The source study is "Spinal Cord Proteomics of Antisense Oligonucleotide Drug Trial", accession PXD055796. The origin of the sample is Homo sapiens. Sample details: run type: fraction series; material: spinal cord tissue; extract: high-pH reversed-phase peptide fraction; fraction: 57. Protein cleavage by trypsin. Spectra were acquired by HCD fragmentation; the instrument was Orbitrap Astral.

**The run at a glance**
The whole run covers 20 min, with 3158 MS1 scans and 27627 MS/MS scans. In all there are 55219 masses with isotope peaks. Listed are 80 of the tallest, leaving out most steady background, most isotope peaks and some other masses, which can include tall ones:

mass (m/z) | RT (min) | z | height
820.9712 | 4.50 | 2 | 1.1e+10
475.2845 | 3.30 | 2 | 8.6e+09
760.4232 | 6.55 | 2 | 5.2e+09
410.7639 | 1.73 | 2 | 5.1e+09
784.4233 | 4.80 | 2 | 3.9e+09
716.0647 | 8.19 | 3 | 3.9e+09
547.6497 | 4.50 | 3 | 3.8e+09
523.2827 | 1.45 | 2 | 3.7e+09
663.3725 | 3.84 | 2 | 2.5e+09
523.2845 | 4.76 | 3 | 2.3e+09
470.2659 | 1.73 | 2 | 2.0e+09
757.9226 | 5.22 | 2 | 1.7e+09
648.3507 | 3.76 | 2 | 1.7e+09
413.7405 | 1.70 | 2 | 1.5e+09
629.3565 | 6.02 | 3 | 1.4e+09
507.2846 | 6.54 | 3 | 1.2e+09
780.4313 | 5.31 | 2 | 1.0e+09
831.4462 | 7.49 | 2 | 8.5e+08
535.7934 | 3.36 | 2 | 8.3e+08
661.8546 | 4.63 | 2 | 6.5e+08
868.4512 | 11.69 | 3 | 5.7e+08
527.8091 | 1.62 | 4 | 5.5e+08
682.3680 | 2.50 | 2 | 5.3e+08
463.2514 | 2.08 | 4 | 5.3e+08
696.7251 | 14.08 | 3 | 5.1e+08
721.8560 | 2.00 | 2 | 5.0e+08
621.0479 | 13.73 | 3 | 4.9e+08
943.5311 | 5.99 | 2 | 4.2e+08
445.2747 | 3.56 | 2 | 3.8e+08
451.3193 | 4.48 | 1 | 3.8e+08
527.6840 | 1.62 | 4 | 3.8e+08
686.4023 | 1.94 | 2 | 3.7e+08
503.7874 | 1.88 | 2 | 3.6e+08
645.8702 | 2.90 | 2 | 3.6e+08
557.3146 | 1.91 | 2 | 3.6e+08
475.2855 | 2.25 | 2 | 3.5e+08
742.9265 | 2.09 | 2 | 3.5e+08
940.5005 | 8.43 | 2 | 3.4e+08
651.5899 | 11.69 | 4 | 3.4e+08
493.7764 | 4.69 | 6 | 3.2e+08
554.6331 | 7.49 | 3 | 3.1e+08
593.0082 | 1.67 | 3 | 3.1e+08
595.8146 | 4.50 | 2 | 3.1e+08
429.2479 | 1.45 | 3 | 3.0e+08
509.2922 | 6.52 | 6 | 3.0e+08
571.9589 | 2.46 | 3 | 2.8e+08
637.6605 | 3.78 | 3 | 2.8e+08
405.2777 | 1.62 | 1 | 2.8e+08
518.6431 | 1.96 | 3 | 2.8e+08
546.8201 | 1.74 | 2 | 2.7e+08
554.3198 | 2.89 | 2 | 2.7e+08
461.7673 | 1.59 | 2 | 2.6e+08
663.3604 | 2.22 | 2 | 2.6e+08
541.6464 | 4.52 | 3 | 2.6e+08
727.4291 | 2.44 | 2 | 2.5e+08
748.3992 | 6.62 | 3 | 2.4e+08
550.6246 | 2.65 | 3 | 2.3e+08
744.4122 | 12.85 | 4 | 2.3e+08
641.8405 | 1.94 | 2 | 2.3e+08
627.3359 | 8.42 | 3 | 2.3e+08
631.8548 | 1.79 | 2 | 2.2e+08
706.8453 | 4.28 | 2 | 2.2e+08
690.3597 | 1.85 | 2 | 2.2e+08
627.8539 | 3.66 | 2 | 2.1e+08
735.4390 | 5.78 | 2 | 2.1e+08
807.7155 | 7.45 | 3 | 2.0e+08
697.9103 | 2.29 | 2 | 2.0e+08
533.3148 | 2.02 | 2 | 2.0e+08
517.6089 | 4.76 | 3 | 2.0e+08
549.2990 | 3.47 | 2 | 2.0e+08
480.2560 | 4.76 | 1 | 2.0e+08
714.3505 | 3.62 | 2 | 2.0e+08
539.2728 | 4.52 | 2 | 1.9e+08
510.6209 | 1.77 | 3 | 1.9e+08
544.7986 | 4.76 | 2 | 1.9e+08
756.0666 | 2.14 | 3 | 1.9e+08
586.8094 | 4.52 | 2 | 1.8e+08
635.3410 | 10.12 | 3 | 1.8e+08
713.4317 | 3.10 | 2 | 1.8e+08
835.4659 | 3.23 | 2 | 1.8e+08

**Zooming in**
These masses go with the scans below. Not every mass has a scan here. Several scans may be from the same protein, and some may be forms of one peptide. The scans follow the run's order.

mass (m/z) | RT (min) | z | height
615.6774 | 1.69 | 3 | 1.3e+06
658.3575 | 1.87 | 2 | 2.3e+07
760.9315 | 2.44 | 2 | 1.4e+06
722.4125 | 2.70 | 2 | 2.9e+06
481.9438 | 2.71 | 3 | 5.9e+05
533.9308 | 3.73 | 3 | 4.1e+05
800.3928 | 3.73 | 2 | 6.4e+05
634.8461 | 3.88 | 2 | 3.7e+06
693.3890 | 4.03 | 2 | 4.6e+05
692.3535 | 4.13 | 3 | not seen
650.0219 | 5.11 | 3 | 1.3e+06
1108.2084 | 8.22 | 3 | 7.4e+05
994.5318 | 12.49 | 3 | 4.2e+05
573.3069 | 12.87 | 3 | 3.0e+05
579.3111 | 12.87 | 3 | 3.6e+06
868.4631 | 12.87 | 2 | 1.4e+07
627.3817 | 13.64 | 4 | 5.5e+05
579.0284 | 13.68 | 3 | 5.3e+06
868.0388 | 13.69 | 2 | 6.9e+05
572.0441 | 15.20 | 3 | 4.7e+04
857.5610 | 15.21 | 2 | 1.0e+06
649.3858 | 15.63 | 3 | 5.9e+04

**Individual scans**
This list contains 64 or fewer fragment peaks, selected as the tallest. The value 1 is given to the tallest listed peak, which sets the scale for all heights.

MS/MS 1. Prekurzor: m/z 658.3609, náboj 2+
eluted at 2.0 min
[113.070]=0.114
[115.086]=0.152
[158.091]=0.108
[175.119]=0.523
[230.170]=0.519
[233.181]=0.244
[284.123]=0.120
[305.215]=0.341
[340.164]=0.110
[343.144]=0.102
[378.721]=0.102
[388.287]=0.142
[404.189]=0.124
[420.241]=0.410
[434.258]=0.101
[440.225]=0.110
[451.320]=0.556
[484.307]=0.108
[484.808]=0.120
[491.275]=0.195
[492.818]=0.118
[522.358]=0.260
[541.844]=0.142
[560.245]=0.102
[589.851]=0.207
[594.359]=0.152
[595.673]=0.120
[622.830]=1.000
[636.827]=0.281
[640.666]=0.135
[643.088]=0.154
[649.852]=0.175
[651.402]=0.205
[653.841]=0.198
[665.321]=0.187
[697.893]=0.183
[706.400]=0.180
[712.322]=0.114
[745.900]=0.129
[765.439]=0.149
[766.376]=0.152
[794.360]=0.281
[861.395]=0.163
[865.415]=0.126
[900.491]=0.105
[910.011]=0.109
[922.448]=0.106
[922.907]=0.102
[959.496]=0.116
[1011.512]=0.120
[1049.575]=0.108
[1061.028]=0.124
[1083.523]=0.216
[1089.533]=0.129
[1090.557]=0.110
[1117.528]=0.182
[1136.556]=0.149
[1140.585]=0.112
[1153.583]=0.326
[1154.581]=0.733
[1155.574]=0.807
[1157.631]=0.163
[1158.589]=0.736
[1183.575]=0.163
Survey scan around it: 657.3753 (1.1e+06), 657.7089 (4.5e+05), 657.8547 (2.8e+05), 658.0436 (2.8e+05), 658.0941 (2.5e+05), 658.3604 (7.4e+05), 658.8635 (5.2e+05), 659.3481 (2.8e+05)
Peptide: (tmtpro)-GEGDMAK(tmtpro)
Probability correct: 0.30
Other possibilities: something else, probability 0.70
From: Olfactory receptor 56A5 (OR56A5, P0C7T3), if the peptide is right
Explained peaks:
451.320  y1
305.215  intact tag
794.360  b5
522.358  y2
491.275  b2
649.852  p-NH3^2
766.376  a5
865.415  b6

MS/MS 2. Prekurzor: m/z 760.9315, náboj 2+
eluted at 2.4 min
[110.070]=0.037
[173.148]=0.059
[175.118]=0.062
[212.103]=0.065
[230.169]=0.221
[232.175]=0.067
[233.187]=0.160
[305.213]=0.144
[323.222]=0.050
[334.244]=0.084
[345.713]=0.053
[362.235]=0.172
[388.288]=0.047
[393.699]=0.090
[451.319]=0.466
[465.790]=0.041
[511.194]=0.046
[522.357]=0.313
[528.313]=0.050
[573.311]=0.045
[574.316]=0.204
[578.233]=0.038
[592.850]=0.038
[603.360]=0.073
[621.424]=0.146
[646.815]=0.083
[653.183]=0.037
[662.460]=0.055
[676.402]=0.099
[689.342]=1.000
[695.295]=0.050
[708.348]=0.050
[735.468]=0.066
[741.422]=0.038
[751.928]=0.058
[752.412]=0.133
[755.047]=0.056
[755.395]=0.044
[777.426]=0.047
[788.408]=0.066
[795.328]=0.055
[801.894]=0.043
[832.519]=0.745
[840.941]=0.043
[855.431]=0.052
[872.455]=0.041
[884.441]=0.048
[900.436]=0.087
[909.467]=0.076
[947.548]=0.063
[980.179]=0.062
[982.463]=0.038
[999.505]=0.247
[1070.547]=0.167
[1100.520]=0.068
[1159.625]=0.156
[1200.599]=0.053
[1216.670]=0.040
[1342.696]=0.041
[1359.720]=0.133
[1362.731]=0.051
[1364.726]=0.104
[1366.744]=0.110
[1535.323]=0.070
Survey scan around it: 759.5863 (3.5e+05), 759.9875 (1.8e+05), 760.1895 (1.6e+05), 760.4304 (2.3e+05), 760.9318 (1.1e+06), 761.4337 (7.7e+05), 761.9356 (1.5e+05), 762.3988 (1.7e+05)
Peptide: (tmtpro)-GPDDPNVAK(tmtpro)
Probability correct: 0.99
From: Kinesin light chain 1 (KLC1, Q07866) (or a close relative)
Explained peaks:
689.342  b4
832.519  y5
451.319  y1
522.357  y2
999.505  b7
574.316  b3
362.235  b1
1070.547  b8
1159.625  y8
621.424  y3
305.213  intact tag
752.412  p-NH3^2
900.436  b6
334.244  a1
735.468  y4
212.103  internal-PN
947.548  y6
751.928  p-H2O^2

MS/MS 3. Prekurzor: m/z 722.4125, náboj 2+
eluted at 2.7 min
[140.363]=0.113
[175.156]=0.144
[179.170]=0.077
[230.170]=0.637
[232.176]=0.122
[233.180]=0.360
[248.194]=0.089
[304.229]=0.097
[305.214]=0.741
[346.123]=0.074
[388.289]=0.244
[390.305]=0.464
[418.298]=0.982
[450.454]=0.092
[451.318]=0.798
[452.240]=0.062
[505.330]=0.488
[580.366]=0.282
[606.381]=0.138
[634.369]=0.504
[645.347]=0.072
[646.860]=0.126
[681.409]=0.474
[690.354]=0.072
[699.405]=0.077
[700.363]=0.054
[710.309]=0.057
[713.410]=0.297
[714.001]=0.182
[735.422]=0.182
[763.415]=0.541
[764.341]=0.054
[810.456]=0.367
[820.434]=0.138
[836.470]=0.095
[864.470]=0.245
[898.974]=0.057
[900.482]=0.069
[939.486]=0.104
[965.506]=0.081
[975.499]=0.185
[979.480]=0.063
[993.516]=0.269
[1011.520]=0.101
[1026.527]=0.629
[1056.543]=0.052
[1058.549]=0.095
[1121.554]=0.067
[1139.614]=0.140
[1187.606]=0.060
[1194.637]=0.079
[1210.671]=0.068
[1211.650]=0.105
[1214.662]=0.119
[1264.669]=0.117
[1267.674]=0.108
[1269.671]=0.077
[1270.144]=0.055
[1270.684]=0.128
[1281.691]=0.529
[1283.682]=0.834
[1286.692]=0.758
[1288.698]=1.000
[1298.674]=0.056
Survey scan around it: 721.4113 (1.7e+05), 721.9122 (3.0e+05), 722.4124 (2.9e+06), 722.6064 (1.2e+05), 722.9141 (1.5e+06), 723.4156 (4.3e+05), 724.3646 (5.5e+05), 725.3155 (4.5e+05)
Peptide: (tmtpro)-LSEETEK(tmtpro)
Probability correct: 0.99
From: Ankyrin-2 (ANK2, Q01484) (or a close relative)
Explained peaks:
418.298  b1
451.318  y1
305.214  intact tag
1026.527  y6
763.415  b4
634.369  b3
505.330  b2
681.409  y3
390.305  a1
810.456  y4
713.410  p-H2O^2
580.366  y2
993.516  b6
864.470  b5
975.499  b6-H2O
735.422  a4
606.381  a3
939.486  y5
836.470  a5
965.506  a6
346.123  internal-SEE

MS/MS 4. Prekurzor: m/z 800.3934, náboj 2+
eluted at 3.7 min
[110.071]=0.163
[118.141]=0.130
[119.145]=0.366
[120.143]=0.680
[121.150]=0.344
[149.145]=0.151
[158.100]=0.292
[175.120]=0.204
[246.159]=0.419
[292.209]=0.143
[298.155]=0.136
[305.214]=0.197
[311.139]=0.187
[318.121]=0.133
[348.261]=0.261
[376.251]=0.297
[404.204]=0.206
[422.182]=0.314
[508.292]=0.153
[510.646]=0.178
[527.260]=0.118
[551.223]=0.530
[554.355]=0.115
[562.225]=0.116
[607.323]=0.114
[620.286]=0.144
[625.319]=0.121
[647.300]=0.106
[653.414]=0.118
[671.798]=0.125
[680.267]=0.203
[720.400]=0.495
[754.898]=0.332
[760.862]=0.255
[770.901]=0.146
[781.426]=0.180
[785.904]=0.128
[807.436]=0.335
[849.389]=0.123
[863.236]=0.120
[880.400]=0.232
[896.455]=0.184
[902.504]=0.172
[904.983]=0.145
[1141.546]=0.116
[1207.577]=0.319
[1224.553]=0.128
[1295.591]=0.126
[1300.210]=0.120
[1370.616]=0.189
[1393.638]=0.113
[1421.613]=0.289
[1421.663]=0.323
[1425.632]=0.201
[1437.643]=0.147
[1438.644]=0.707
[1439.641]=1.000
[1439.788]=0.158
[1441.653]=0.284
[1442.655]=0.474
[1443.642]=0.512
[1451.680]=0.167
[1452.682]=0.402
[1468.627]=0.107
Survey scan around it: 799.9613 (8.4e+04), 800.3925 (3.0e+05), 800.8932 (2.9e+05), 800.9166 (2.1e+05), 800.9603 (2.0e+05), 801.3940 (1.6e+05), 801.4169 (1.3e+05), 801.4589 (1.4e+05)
Peptide: (tmtpro)-AC(cam)ALSIEESC(cam)R
Probability correct: 0.99
From: Succinate dehydrogenase [ubiquinone] flavoprotein subunit, mitochondrial (SDHA, P31040)
Explained peaks:
551.223  y4
720.400  b4
807.436  b5
422.182  y3
376.251  b1
348.261  a1
880.400  y7
175.120  y1
680.267  y5
305.214  intact tag
902.504  b6-H2O
508.292  a2
318.121  y2-NH3
1224.553  y10
607.323  b3

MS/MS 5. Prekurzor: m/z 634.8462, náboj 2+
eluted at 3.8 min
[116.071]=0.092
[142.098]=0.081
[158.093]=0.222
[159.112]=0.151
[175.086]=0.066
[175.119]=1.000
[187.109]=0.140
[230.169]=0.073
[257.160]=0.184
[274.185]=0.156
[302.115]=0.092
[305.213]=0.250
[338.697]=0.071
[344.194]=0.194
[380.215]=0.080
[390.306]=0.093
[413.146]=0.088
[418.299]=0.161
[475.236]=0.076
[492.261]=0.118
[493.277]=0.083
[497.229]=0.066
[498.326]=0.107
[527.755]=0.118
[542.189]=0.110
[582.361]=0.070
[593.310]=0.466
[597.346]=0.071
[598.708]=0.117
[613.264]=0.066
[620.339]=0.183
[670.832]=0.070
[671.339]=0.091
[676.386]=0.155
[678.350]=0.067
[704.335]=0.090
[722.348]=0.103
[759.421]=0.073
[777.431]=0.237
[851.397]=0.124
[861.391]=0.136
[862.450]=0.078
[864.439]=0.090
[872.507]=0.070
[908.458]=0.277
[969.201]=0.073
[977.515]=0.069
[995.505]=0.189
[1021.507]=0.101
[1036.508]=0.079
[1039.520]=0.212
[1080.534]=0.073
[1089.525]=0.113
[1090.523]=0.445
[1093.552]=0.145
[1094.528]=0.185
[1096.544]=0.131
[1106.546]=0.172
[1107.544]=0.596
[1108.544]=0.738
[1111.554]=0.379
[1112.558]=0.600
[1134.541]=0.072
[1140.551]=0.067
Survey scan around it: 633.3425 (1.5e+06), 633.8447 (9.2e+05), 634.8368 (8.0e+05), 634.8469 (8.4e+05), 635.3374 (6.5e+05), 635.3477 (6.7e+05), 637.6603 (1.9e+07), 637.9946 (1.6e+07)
Peptide: (tmtpro)-IEETMSVR
Probability correct: 0.99
From: Ankyrin-2 (ANK2, Q01484)
Explained peaks:
175.119  y1
593.310  y5
305.213  intact tag
777.431  b4
158.093  y1-NH3
344.194  y3-NH3
995.505  b6
257.160  y2-NH3
418.299  b1
274.185  y2
676.386  b3
851.397  y7
492.261  y4
722.348  y6
390.306  a1
704.335  y6-H2O
475.236  y4-NH3
759.421  b4-H2O

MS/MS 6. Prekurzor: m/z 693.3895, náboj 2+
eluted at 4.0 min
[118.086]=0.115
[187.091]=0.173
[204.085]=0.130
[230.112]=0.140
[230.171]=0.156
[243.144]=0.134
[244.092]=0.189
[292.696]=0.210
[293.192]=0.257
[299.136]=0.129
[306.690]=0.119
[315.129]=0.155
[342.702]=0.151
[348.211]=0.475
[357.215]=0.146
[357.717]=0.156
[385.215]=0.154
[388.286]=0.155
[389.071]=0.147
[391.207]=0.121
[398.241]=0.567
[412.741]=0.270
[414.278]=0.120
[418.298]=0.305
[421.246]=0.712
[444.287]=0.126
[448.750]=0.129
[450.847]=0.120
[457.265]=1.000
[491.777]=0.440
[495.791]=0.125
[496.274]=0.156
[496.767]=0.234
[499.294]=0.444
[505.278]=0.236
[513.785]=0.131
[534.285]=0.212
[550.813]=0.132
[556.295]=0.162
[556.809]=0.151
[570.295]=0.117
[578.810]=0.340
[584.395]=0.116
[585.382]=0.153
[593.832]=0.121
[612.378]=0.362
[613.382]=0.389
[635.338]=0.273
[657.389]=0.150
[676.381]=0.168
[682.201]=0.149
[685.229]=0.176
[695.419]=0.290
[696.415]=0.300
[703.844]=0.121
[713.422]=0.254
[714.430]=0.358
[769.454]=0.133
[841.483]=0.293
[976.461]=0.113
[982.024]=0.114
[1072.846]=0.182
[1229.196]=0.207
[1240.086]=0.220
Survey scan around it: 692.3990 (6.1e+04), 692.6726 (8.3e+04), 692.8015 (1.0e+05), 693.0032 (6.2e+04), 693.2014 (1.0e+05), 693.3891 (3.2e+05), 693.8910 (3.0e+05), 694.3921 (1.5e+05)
Peptide: (tmtpro)-HGITQANELV
Probability correct: 0.99
From: Exportin-2 (CSE1L, P55060)
Explained peaks:
421.246  b5^2
499.294  b2
612.378  b3
841.483  b5
695.419  b4-H2O
713.422  b4
315.129  internal-ANE
513.785  b7^2
414.278  a1
118.086  y1

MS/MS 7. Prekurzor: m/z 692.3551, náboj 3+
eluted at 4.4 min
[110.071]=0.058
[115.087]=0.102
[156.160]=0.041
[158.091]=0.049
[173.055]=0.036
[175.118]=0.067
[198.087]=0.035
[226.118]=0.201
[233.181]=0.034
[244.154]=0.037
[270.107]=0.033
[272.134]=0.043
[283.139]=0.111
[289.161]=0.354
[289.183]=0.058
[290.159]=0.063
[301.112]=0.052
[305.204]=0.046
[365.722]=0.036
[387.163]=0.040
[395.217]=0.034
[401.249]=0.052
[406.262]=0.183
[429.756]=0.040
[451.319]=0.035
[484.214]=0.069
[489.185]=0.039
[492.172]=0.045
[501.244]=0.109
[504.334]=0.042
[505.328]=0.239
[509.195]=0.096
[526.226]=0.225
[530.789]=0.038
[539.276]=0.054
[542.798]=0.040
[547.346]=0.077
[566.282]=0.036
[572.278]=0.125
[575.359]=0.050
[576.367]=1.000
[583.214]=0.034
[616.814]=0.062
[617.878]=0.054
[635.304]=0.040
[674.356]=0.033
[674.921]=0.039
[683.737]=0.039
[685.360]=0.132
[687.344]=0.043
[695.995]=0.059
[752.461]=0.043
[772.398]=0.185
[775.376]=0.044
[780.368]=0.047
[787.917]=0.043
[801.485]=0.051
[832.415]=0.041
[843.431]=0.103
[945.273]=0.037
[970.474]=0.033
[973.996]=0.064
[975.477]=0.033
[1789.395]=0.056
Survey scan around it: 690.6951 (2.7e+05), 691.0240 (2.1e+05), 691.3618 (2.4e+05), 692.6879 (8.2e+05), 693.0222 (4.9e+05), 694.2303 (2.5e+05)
Peptide: (tmtpro)-TVAPQGQDMASIAPDNR
Probability correct: 0.99
From: Ankyrin-2 (ANK2, Q01484)
Explained peaks:
576.367  b3
289.161  y2
505.328  b2
526.226  internal-PQGQD
226.118  internal-PQ
772.398  y7
406.262  b1
685.360  y6
572.278  y5
283.139  internal-PQG
501.244  y4
843.431  y8
484.214  y4-NH3
175.118  y1
301.112  internal-GQD
801.485  b5
158.091  y1-NH3
272.134  y2-NH3
387.163  y3-NH3

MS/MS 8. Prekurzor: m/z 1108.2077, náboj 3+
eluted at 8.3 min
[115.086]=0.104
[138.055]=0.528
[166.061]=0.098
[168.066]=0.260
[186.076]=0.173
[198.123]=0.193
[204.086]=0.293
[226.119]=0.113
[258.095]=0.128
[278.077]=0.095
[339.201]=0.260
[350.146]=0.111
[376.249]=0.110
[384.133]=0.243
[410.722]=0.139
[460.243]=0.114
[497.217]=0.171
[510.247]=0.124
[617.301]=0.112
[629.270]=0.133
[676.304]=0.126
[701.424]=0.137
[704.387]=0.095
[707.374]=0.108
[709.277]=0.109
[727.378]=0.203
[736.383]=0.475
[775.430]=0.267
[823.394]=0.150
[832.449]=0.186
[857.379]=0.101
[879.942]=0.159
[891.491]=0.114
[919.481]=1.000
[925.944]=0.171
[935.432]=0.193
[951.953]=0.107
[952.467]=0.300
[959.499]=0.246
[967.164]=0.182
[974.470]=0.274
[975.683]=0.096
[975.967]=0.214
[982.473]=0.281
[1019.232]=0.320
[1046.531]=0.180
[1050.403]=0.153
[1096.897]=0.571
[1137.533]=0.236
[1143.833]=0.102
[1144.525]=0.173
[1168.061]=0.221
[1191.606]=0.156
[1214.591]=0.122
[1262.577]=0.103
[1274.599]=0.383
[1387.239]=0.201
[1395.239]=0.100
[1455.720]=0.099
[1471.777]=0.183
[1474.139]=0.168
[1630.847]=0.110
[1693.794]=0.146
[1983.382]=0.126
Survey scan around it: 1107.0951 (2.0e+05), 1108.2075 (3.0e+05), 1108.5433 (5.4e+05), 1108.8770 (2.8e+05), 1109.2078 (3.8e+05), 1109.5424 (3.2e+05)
Peptide: (tmtpro)-NEGVAGSPC(cam)GSLMEGTPQISSEESYK(tmtpro)
Probability correct: 0.90
From: Ankyrin-2 (ANK2, Q01484)
Explained peaks:
919.481  b7
736.383  y10^2
1274.599  y21^2
775.430  b5
339.201  internal-PQI
959.499  y5
727.378  y10-H2O^2
832.449  b6
1471.777  y10
1046.531  y6
879.942  y13^2
1693.794  b14
701.424  y3
891.491  a7
704.387  b4

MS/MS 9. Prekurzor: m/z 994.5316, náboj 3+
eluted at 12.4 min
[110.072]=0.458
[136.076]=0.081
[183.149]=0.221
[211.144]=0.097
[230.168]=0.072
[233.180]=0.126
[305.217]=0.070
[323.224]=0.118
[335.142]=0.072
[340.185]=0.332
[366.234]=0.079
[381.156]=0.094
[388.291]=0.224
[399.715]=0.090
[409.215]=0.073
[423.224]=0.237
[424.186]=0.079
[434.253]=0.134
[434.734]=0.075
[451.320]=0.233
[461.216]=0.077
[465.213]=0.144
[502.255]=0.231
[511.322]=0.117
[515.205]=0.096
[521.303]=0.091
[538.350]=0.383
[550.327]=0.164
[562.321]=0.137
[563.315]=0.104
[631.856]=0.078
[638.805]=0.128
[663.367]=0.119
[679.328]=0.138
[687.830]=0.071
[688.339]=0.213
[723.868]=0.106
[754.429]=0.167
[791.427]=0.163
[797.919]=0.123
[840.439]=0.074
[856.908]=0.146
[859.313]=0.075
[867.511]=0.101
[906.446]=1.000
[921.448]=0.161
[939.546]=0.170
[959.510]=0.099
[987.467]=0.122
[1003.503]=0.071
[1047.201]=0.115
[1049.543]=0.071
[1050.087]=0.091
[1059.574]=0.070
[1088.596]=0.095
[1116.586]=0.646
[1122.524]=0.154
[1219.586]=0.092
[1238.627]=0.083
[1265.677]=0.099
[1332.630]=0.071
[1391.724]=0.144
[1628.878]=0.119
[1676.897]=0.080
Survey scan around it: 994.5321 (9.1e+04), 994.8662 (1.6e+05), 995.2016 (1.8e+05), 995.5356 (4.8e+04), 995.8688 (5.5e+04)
Peptide: (tmtpro)-EGATGADPLPLETSAESLALSESK(tmtpro)
Probability correct: 0.90
From: Ankyrin-2 (ANK2, Q01484)
Explained peaks:
906.446  b7
1116.586  b9
538.350  y2
340.185  internal-PLE
423.224  internal-DPLP
451.320  y1
754.429  y4
550.327  internal-PLPLE
791.427  b6
562.321  b3
434.253  b1
663.367  b4
867.511  y5
1265.677  y23-H2O^2
1088.596  a9
1003.503  b8
305.217  intact tag

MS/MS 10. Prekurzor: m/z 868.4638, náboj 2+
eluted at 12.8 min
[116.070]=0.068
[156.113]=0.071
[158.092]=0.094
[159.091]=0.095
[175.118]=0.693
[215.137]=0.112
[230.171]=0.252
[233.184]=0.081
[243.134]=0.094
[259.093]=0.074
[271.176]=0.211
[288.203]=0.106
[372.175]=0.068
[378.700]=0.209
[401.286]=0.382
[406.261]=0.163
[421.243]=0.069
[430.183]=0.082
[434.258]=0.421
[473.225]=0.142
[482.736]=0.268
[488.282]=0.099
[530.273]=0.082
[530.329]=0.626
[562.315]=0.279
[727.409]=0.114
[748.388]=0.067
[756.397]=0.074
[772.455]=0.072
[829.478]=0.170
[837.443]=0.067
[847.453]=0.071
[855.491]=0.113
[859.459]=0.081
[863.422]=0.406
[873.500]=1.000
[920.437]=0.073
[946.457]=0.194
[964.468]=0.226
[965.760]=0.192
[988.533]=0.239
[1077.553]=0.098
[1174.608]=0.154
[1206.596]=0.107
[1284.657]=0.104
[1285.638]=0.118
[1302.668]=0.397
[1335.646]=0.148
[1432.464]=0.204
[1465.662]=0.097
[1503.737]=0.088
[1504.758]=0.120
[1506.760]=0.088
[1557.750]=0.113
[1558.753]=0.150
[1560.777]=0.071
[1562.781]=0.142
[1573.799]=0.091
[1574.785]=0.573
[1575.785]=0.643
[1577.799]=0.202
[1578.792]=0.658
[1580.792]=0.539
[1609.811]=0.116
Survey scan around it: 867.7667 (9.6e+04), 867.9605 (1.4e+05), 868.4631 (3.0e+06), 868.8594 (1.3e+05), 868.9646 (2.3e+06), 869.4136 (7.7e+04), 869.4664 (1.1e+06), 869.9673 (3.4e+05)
Peptide: (tmtpro)-EQWDTIEELIR
Probability correct: 0.99
From: 2,4-dienoyl-CoA reductase [(3E)-enoyl-CoA-producing], mitochondrial (DECR1, Q16698)
Explained peaks:
873.500  y7
175.118  y1
530.329  y4
434.258  b1
863.422  b4
1302.668  y10
401.286  y3
562.315  b2
988.533  y8
964.468  b5
271.176  y2-NH3
946.457  b5-H2O
406.261  a1
1174.608  y9
1335.646  b8
473.225  internal-TIEE
1285.638  y10-NH3
855.491  y7-H2O
215.137  internal-TI
1206.596  b7
288.203  y2
1284.657  y10-H2O
1077.553  b6
159.091  immonium W
158.092  y1-NH3
243.134  internal-IE
859.459  p-H2O^2
259.093  internal-EE
772.455  y6
372.175  internal-IEE
748.388  b3

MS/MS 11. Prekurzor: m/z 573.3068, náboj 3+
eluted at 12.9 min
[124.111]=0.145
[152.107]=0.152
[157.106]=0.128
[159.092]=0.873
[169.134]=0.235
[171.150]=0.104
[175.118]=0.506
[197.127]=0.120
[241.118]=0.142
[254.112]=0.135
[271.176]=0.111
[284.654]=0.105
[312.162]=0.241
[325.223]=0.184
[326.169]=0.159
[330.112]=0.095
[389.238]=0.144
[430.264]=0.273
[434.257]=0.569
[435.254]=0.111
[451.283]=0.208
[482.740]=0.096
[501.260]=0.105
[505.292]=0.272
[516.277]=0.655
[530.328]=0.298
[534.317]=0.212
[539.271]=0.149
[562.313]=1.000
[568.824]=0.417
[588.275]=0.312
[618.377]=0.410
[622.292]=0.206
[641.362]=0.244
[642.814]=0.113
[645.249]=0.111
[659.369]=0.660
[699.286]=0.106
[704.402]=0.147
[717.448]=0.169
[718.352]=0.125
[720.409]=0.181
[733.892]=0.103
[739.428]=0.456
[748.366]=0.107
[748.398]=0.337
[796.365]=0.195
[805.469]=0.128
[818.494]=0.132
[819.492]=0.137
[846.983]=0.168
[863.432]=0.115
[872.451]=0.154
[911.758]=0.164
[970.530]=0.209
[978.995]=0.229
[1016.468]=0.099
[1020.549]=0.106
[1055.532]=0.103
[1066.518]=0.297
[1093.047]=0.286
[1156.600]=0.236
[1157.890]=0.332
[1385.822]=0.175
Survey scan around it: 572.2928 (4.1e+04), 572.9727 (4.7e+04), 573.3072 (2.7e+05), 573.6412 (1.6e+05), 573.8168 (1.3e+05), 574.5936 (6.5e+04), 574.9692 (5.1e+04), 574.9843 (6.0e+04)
Relative to scan 10, this peptide measures about 18.01 Da lighter. Shared peaks include that scan's b1, b2, b3, b4, y1 and y4. Shifted by that mass: that scan's y8 to 970.530, y9 to 1156.600.
Peptide: (tmtpro)-EQWDT(-h2o)IEELIR
Probability correct: 0.70
Other possibilities: (tmtpro)-EQWDTIE(-h2o)ELIR, probability 0.10; something else, probability 0.20
These differ only in where the modification sits.
From: 2,4-dienoyl-CoA reductase [(3E)-enoyl-CoA-producing], mitochondrial (DECR1, Q16698), if the peptide is right
Explained peaks (best match):
562.313  b2
159.092  immonium W
659.369  y5
434.257  b1
175.118  y1
748.398  b3
530.328  y4
641.362  y5-H2O
1156.600  y9
534.317  a2
970.530  y8
720.409  a3
326.169  internal-T(-h2o)IE
863.432  b4
271.176  y2-NH3

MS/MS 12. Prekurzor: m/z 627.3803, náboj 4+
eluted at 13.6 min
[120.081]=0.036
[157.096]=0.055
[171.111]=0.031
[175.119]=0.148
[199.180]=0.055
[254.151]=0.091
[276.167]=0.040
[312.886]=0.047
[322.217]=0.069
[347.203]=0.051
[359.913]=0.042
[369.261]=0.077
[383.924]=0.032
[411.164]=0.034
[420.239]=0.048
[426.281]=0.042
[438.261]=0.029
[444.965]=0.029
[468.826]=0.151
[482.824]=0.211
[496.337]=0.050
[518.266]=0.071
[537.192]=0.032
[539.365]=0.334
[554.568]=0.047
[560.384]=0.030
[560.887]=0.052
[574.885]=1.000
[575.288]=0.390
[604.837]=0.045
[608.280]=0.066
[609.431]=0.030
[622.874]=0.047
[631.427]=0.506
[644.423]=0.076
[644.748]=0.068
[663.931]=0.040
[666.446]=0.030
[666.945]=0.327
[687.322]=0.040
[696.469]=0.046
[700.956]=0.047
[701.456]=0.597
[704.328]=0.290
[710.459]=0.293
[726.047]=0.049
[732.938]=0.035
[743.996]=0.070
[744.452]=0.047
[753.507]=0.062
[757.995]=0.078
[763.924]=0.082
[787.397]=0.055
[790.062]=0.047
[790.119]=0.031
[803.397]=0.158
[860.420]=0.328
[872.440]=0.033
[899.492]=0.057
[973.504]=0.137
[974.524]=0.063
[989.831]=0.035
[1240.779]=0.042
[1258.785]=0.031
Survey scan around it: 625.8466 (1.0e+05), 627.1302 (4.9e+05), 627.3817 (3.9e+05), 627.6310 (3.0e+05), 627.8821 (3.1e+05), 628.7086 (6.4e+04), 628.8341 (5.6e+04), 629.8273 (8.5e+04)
Peptide: (tmtpro)-K(tmtpro)GGILAIASLIGVEGGNATR as its M+1 isotope
Probability correct: 0.99
From: Serine/threonine-protein kinase mTOR (MTOR, P42345)
Explained peaks:
574.885  b6^2
701.456  b9-H2O^2
631.427  b7^2
575.288  y6
539.365  b5^2
860.420  y9
666.945  b8^2
710.459  b9^2
704.328  y7
482.824  b4^2
803.397  y8
175.119  y1
973.504  y10
757.995  b10-H2O^2
369.261  b1^2
518.266  y5
157.096  internal-GV
347.203  y3
622.874  p-NH3^4
426.281  b3^2
276.167  y2
171.111  internal-GI

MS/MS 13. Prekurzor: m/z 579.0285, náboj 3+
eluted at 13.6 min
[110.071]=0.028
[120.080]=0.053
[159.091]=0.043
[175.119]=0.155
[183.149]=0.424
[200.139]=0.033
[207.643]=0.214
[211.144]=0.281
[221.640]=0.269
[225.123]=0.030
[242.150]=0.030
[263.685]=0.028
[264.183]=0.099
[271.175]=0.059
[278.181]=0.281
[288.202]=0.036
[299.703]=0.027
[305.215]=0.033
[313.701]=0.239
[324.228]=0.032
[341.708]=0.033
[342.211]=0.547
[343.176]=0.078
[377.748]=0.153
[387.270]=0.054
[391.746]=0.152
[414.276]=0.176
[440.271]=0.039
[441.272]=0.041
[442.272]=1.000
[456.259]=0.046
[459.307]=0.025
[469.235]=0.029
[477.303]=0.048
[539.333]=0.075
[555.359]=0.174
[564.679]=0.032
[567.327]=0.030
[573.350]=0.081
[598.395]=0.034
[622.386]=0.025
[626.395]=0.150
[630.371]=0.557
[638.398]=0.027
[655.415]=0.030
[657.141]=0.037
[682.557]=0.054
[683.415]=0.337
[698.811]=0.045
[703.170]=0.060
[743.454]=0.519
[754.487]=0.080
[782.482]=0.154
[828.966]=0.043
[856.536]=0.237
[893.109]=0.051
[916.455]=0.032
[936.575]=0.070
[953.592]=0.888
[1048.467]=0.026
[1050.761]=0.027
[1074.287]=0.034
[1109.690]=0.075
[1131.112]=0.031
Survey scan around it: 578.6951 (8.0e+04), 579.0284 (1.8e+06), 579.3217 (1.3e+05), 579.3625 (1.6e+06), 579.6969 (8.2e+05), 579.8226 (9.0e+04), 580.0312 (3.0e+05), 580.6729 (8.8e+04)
Peptide: (tmtpro)-HLAGVPLIGWVLR
Probability correct: 0.99
From: N-acylneuraminate cytidylyltransferase (CMAS, Q8NFW8)
Explained peaks:
442.272  b1
953.592  y8
630.371  y5
342.211  b4^2
743.454  y6
183.149  internal-PL-CO
683.415  b4
211.144  internal-PL
278.181  b2^2
221.640  b1^2
313.701  b3^2
856.536  y7
414.276  a1
555.359  b2
175.119  y1
782.482  b5
391.746  b5^2
626.395  b3
573.350  y4
754.487  a5
343.176  internal-GWV
1109.690  y10
271.175  y2-NH3
387.270  y3
477.303  y8^2
456.259  internal-IGWV
159.091  immonium W
440.271  b6^2
288.202  y2
598.395  a3
305.215  intact tag
324.228  internal-PLI
655.415  a4
242.150  internal-LAG
567.327  internal-PLIGW
110.071  immonium H

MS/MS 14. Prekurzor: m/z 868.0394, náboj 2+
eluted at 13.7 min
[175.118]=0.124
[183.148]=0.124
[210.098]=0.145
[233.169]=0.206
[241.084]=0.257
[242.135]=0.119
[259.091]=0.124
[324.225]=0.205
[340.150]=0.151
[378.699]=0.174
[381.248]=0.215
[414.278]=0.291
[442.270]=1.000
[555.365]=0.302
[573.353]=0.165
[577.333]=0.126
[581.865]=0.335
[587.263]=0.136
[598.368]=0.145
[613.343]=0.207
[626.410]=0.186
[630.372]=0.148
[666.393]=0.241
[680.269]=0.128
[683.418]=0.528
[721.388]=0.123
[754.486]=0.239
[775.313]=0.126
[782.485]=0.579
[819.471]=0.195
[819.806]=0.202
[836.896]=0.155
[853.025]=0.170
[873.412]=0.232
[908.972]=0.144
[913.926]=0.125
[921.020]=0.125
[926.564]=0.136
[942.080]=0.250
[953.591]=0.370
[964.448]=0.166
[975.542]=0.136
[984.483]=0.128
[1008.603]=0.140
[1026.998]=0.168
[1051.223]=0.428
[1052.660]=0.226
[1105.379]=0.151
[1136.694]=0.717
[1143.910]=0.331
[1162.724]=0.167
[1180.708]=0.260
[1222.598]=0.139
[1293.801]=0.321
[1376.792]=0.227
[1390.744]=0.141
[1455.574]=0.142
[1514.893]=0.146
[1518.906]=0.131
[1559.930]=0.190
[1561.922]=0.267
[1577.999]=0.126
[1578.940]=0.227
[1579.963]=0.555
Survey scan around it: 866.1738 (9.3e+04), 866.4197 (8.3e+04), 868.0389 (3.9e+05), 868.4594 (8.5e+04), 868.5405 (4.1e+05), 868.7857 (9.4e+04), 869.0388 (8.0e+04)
Same neutral mass as scan 13, at another charge and at about the same time. Shared peaks include that scan's b1, b4, b5, y1, y4, y5 and y8.
Peptide: (tmtpro)-HLAGVPLIGWVLR
Probability correct: 0.99
From: N-acylneuraminate cytidylyltransferase (CMAS, Q8NFW8)
Explained peaks:
442.270  b1
782.485  b5
683.418  b4
953.591  y8
581.865  b9^2
1293.801  y12
414.278  a1
1180.708  y11
666.393  internal-PLIGWV
754.486  a5
1052.660  y9
381.248  internal-PLIG
613.343  y5-NH3
324.225  internal-PLI
1162.724  b9
573.353  y4
630.372  y5
175.118  y1

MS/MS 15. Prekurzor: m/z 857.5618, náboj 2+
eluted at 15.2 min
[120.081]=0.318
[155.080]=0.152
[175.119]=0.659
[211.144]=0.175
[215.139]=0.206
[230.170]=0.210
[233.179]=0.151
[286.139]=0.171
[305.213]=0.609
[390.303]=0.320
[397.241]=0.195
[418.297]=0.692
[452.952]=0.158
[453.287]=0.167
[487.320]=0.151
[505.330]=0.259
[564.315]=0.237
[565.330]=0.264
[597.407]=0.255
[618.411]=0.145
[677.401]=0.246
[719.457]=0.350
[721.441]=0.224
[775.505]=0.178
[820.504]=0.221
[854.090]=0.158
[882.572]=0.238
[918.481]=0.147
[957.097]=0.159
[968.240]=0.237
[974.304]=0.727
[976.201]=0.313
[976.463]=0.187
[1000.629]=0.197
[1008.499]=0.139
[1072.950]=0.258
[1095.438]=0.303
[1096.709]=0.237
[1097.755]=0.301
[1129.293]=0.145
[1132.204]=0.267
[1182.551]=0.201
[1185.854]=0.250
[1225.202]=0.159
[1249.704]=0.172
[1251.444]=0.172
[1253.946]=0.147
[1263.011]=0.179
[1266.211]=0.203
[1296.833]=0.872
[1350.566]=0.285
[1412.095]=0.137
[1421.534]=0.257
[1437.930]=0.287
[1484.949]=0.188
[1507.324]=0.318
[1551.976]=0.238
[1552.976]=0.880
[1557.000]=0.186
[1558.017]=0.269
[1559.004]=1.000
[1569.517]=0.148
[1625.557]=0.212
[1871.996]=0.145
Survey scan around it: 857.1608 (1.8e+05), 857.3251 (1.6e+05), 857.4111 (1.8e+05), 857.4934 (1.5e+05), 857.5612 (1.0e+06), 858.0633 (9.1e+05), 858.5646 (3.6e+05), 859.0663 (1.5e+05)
Peptide: (tmtpro)-ISITLVSVPLIVR
Probability correct: 0.99
From: Protein FAM210B, mitochondrial (FAM210B, Q96KR6)
Explained peaks:
1296.833  y12
418.297  b1
175.119  y1
305.213  intact tag
719.457  b4
390.303  a1
505.330  b2
597.407  y5
882.572  y8
1096.709  y10
1000.629  b7-H2O
397.241  internal-SVPL
487.320  b2-H2O
618.411  b3

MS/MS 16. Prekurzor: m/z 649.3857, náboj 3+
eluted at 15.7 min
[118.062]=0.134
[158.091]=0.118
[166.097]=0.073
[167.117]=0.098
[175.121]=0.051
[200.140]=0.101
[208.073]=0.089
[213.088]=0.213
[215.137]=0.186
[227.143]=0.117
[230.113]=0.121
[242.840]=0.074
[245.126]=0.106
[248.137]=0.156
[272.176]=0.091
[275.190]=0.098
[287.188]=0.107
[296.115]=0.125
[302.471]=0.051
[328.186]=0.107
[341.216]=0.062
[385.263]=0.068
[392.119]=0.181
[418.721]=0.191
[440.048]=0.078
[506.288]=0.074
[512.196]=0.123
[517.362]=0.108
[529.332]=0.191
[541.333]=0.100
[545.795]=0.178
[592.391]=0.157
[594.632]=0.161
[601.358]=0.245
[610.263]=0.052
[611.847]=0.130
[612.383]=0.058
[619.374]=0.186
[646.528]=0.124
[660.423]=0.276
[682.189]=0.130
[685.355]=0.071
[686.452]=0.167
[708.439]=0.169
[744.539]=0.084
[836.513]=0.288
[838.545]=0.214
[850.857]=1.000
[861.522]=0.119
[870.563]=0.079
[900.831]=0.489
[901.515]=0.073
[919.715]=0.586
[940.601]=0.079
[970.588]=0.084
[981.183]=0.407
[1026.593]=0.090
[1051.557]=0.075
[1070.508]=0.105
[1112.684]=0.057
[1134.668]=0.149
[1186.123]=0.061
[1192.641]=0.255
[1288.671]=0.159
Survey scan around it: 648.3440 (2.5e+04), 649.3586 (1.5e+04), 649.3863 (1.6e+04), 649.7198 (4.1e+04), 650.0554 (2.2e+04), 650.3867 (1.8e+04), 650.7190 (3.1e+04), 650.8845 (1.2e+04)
Peptide: (tmtpro)-NSLIQM(ox)TILNLLPR
Probability correct: 0.90
From: Serine/threonine-protein kinase mTOR (MTOR, P42345)
Explained peaks:
601.358  b3-H2O
838.545  y7
619.374  b3
708.439  y6-NH3
158.091  y1-NH3
272.176  y2
506.288  b2
385.263  y3
612.383  y5
175.121  y1

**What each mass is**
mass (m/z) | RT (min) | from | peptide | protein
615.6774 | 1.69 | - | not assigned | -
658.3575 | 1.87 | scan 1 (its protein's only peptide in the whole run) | (tmtpro)-GEGDMAK(tmtpro) (only a guess) | OR56A5, if the peptide is right (rests on one peptide)
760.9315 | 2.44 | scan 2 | (tmtpro)-GPDDPNVAK(tmtpro) | KLC1 (or a close relative)
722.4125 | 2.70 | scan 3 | (tmtpro)-LSEETEK(tmtpro) | ANK2 (or a close relative)
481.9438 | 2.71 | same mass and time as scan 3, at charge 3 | (tmtpro)-LSEETEK(tmtpro) | ANK2 (or a close relative)
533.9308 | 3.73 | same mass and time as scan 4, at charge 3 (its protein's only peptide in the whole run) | (tmtpro)-AC(cam)ALSIEESC(cam)R | SDHA (rests on one peptide)
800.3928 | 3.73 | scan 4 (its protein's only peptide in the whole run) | (tmtpro)-AC(cam)ALSIEESC(cam)R | SDHA (rests on one peptide)
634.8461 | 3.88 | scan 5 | (tmtpro)-IEETMSVR | ANK2
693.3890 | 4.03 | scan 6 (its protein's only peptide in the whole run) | (tmtpro)-HGITQANELV | CSE1L (rests on one peptide)
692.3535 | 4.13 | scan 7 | (tmtpro)-TVAPQGQDMASIAPDNR | ANK2
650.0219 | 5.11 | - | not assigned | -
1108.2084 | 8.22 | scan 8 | (tmtpro)-NEGVAGSPC(cam)GSLMEGTPQISSEESYK(tmtpro) | ANK2
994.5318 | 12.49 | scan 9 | (tmtpro)-EGATGADPLPLETSAESLALSESK(tmtpro) | ANK2
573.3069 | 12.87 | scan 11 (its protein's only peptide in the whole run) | (tmtpro)-EQWDT(-h2o)IEELIR (uncertain) | DECR1, if the peptide is right (rests on one peptide)
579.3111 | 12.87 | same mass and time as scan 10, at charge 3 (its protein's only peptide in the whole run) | (tmtpro)-EQWDTIEELIR | DECR1 (rests on one peptide)
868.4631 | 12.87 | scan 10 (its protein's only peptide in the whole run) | (tmtpro)-EQWDTIEELIR | DECR1 (rests on one peptide)
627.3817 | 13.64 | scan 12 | (tmtpro)-K(tmtpro)GGILAIASLIGVEGGNATR as its M+1 isotope | MTOR
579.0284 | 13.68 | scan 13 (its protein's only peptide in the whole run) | (tmtpro)-HLAGVPLIGWVLR | CMAS (rests on one peptide)
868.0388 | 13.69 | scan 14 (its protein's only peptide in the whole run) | (tmtpro)-HLAGVPLIGWVLR | CMAS (rests on one peptide)
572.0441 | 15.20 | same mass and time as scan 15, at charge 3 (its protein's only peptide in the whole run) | (tmtpro)-ISITLVSVPLIVR | FAM210B (rests on one peptide)
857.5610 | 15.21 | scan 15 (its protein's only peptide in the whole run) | (tmtpro)-ISITLVSVPLIVR | FAM210B (rests on one peptide)
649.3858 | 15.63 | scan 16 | (tmtpro)-NSLIQM(ox)TILNLLPR | MTOR

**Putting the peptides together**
- Scans 3, 5, 7, 8 and 9: 5 peptides of Ankyrin-2 (ANK2, Q01484). These scans cover residues 1984-1991, 2155-2161, 2207-2232, 3149-3172 and 3371-3387 of its 3957 residues. 1 of the peptides could also come from a close relative.
- Scans 12 and 16: 2 peptides of Serine/threonine-protein kinase mTOR (MTOR, P42345). These scans cover residues 84-103 and 385-398 of its 2549 residues.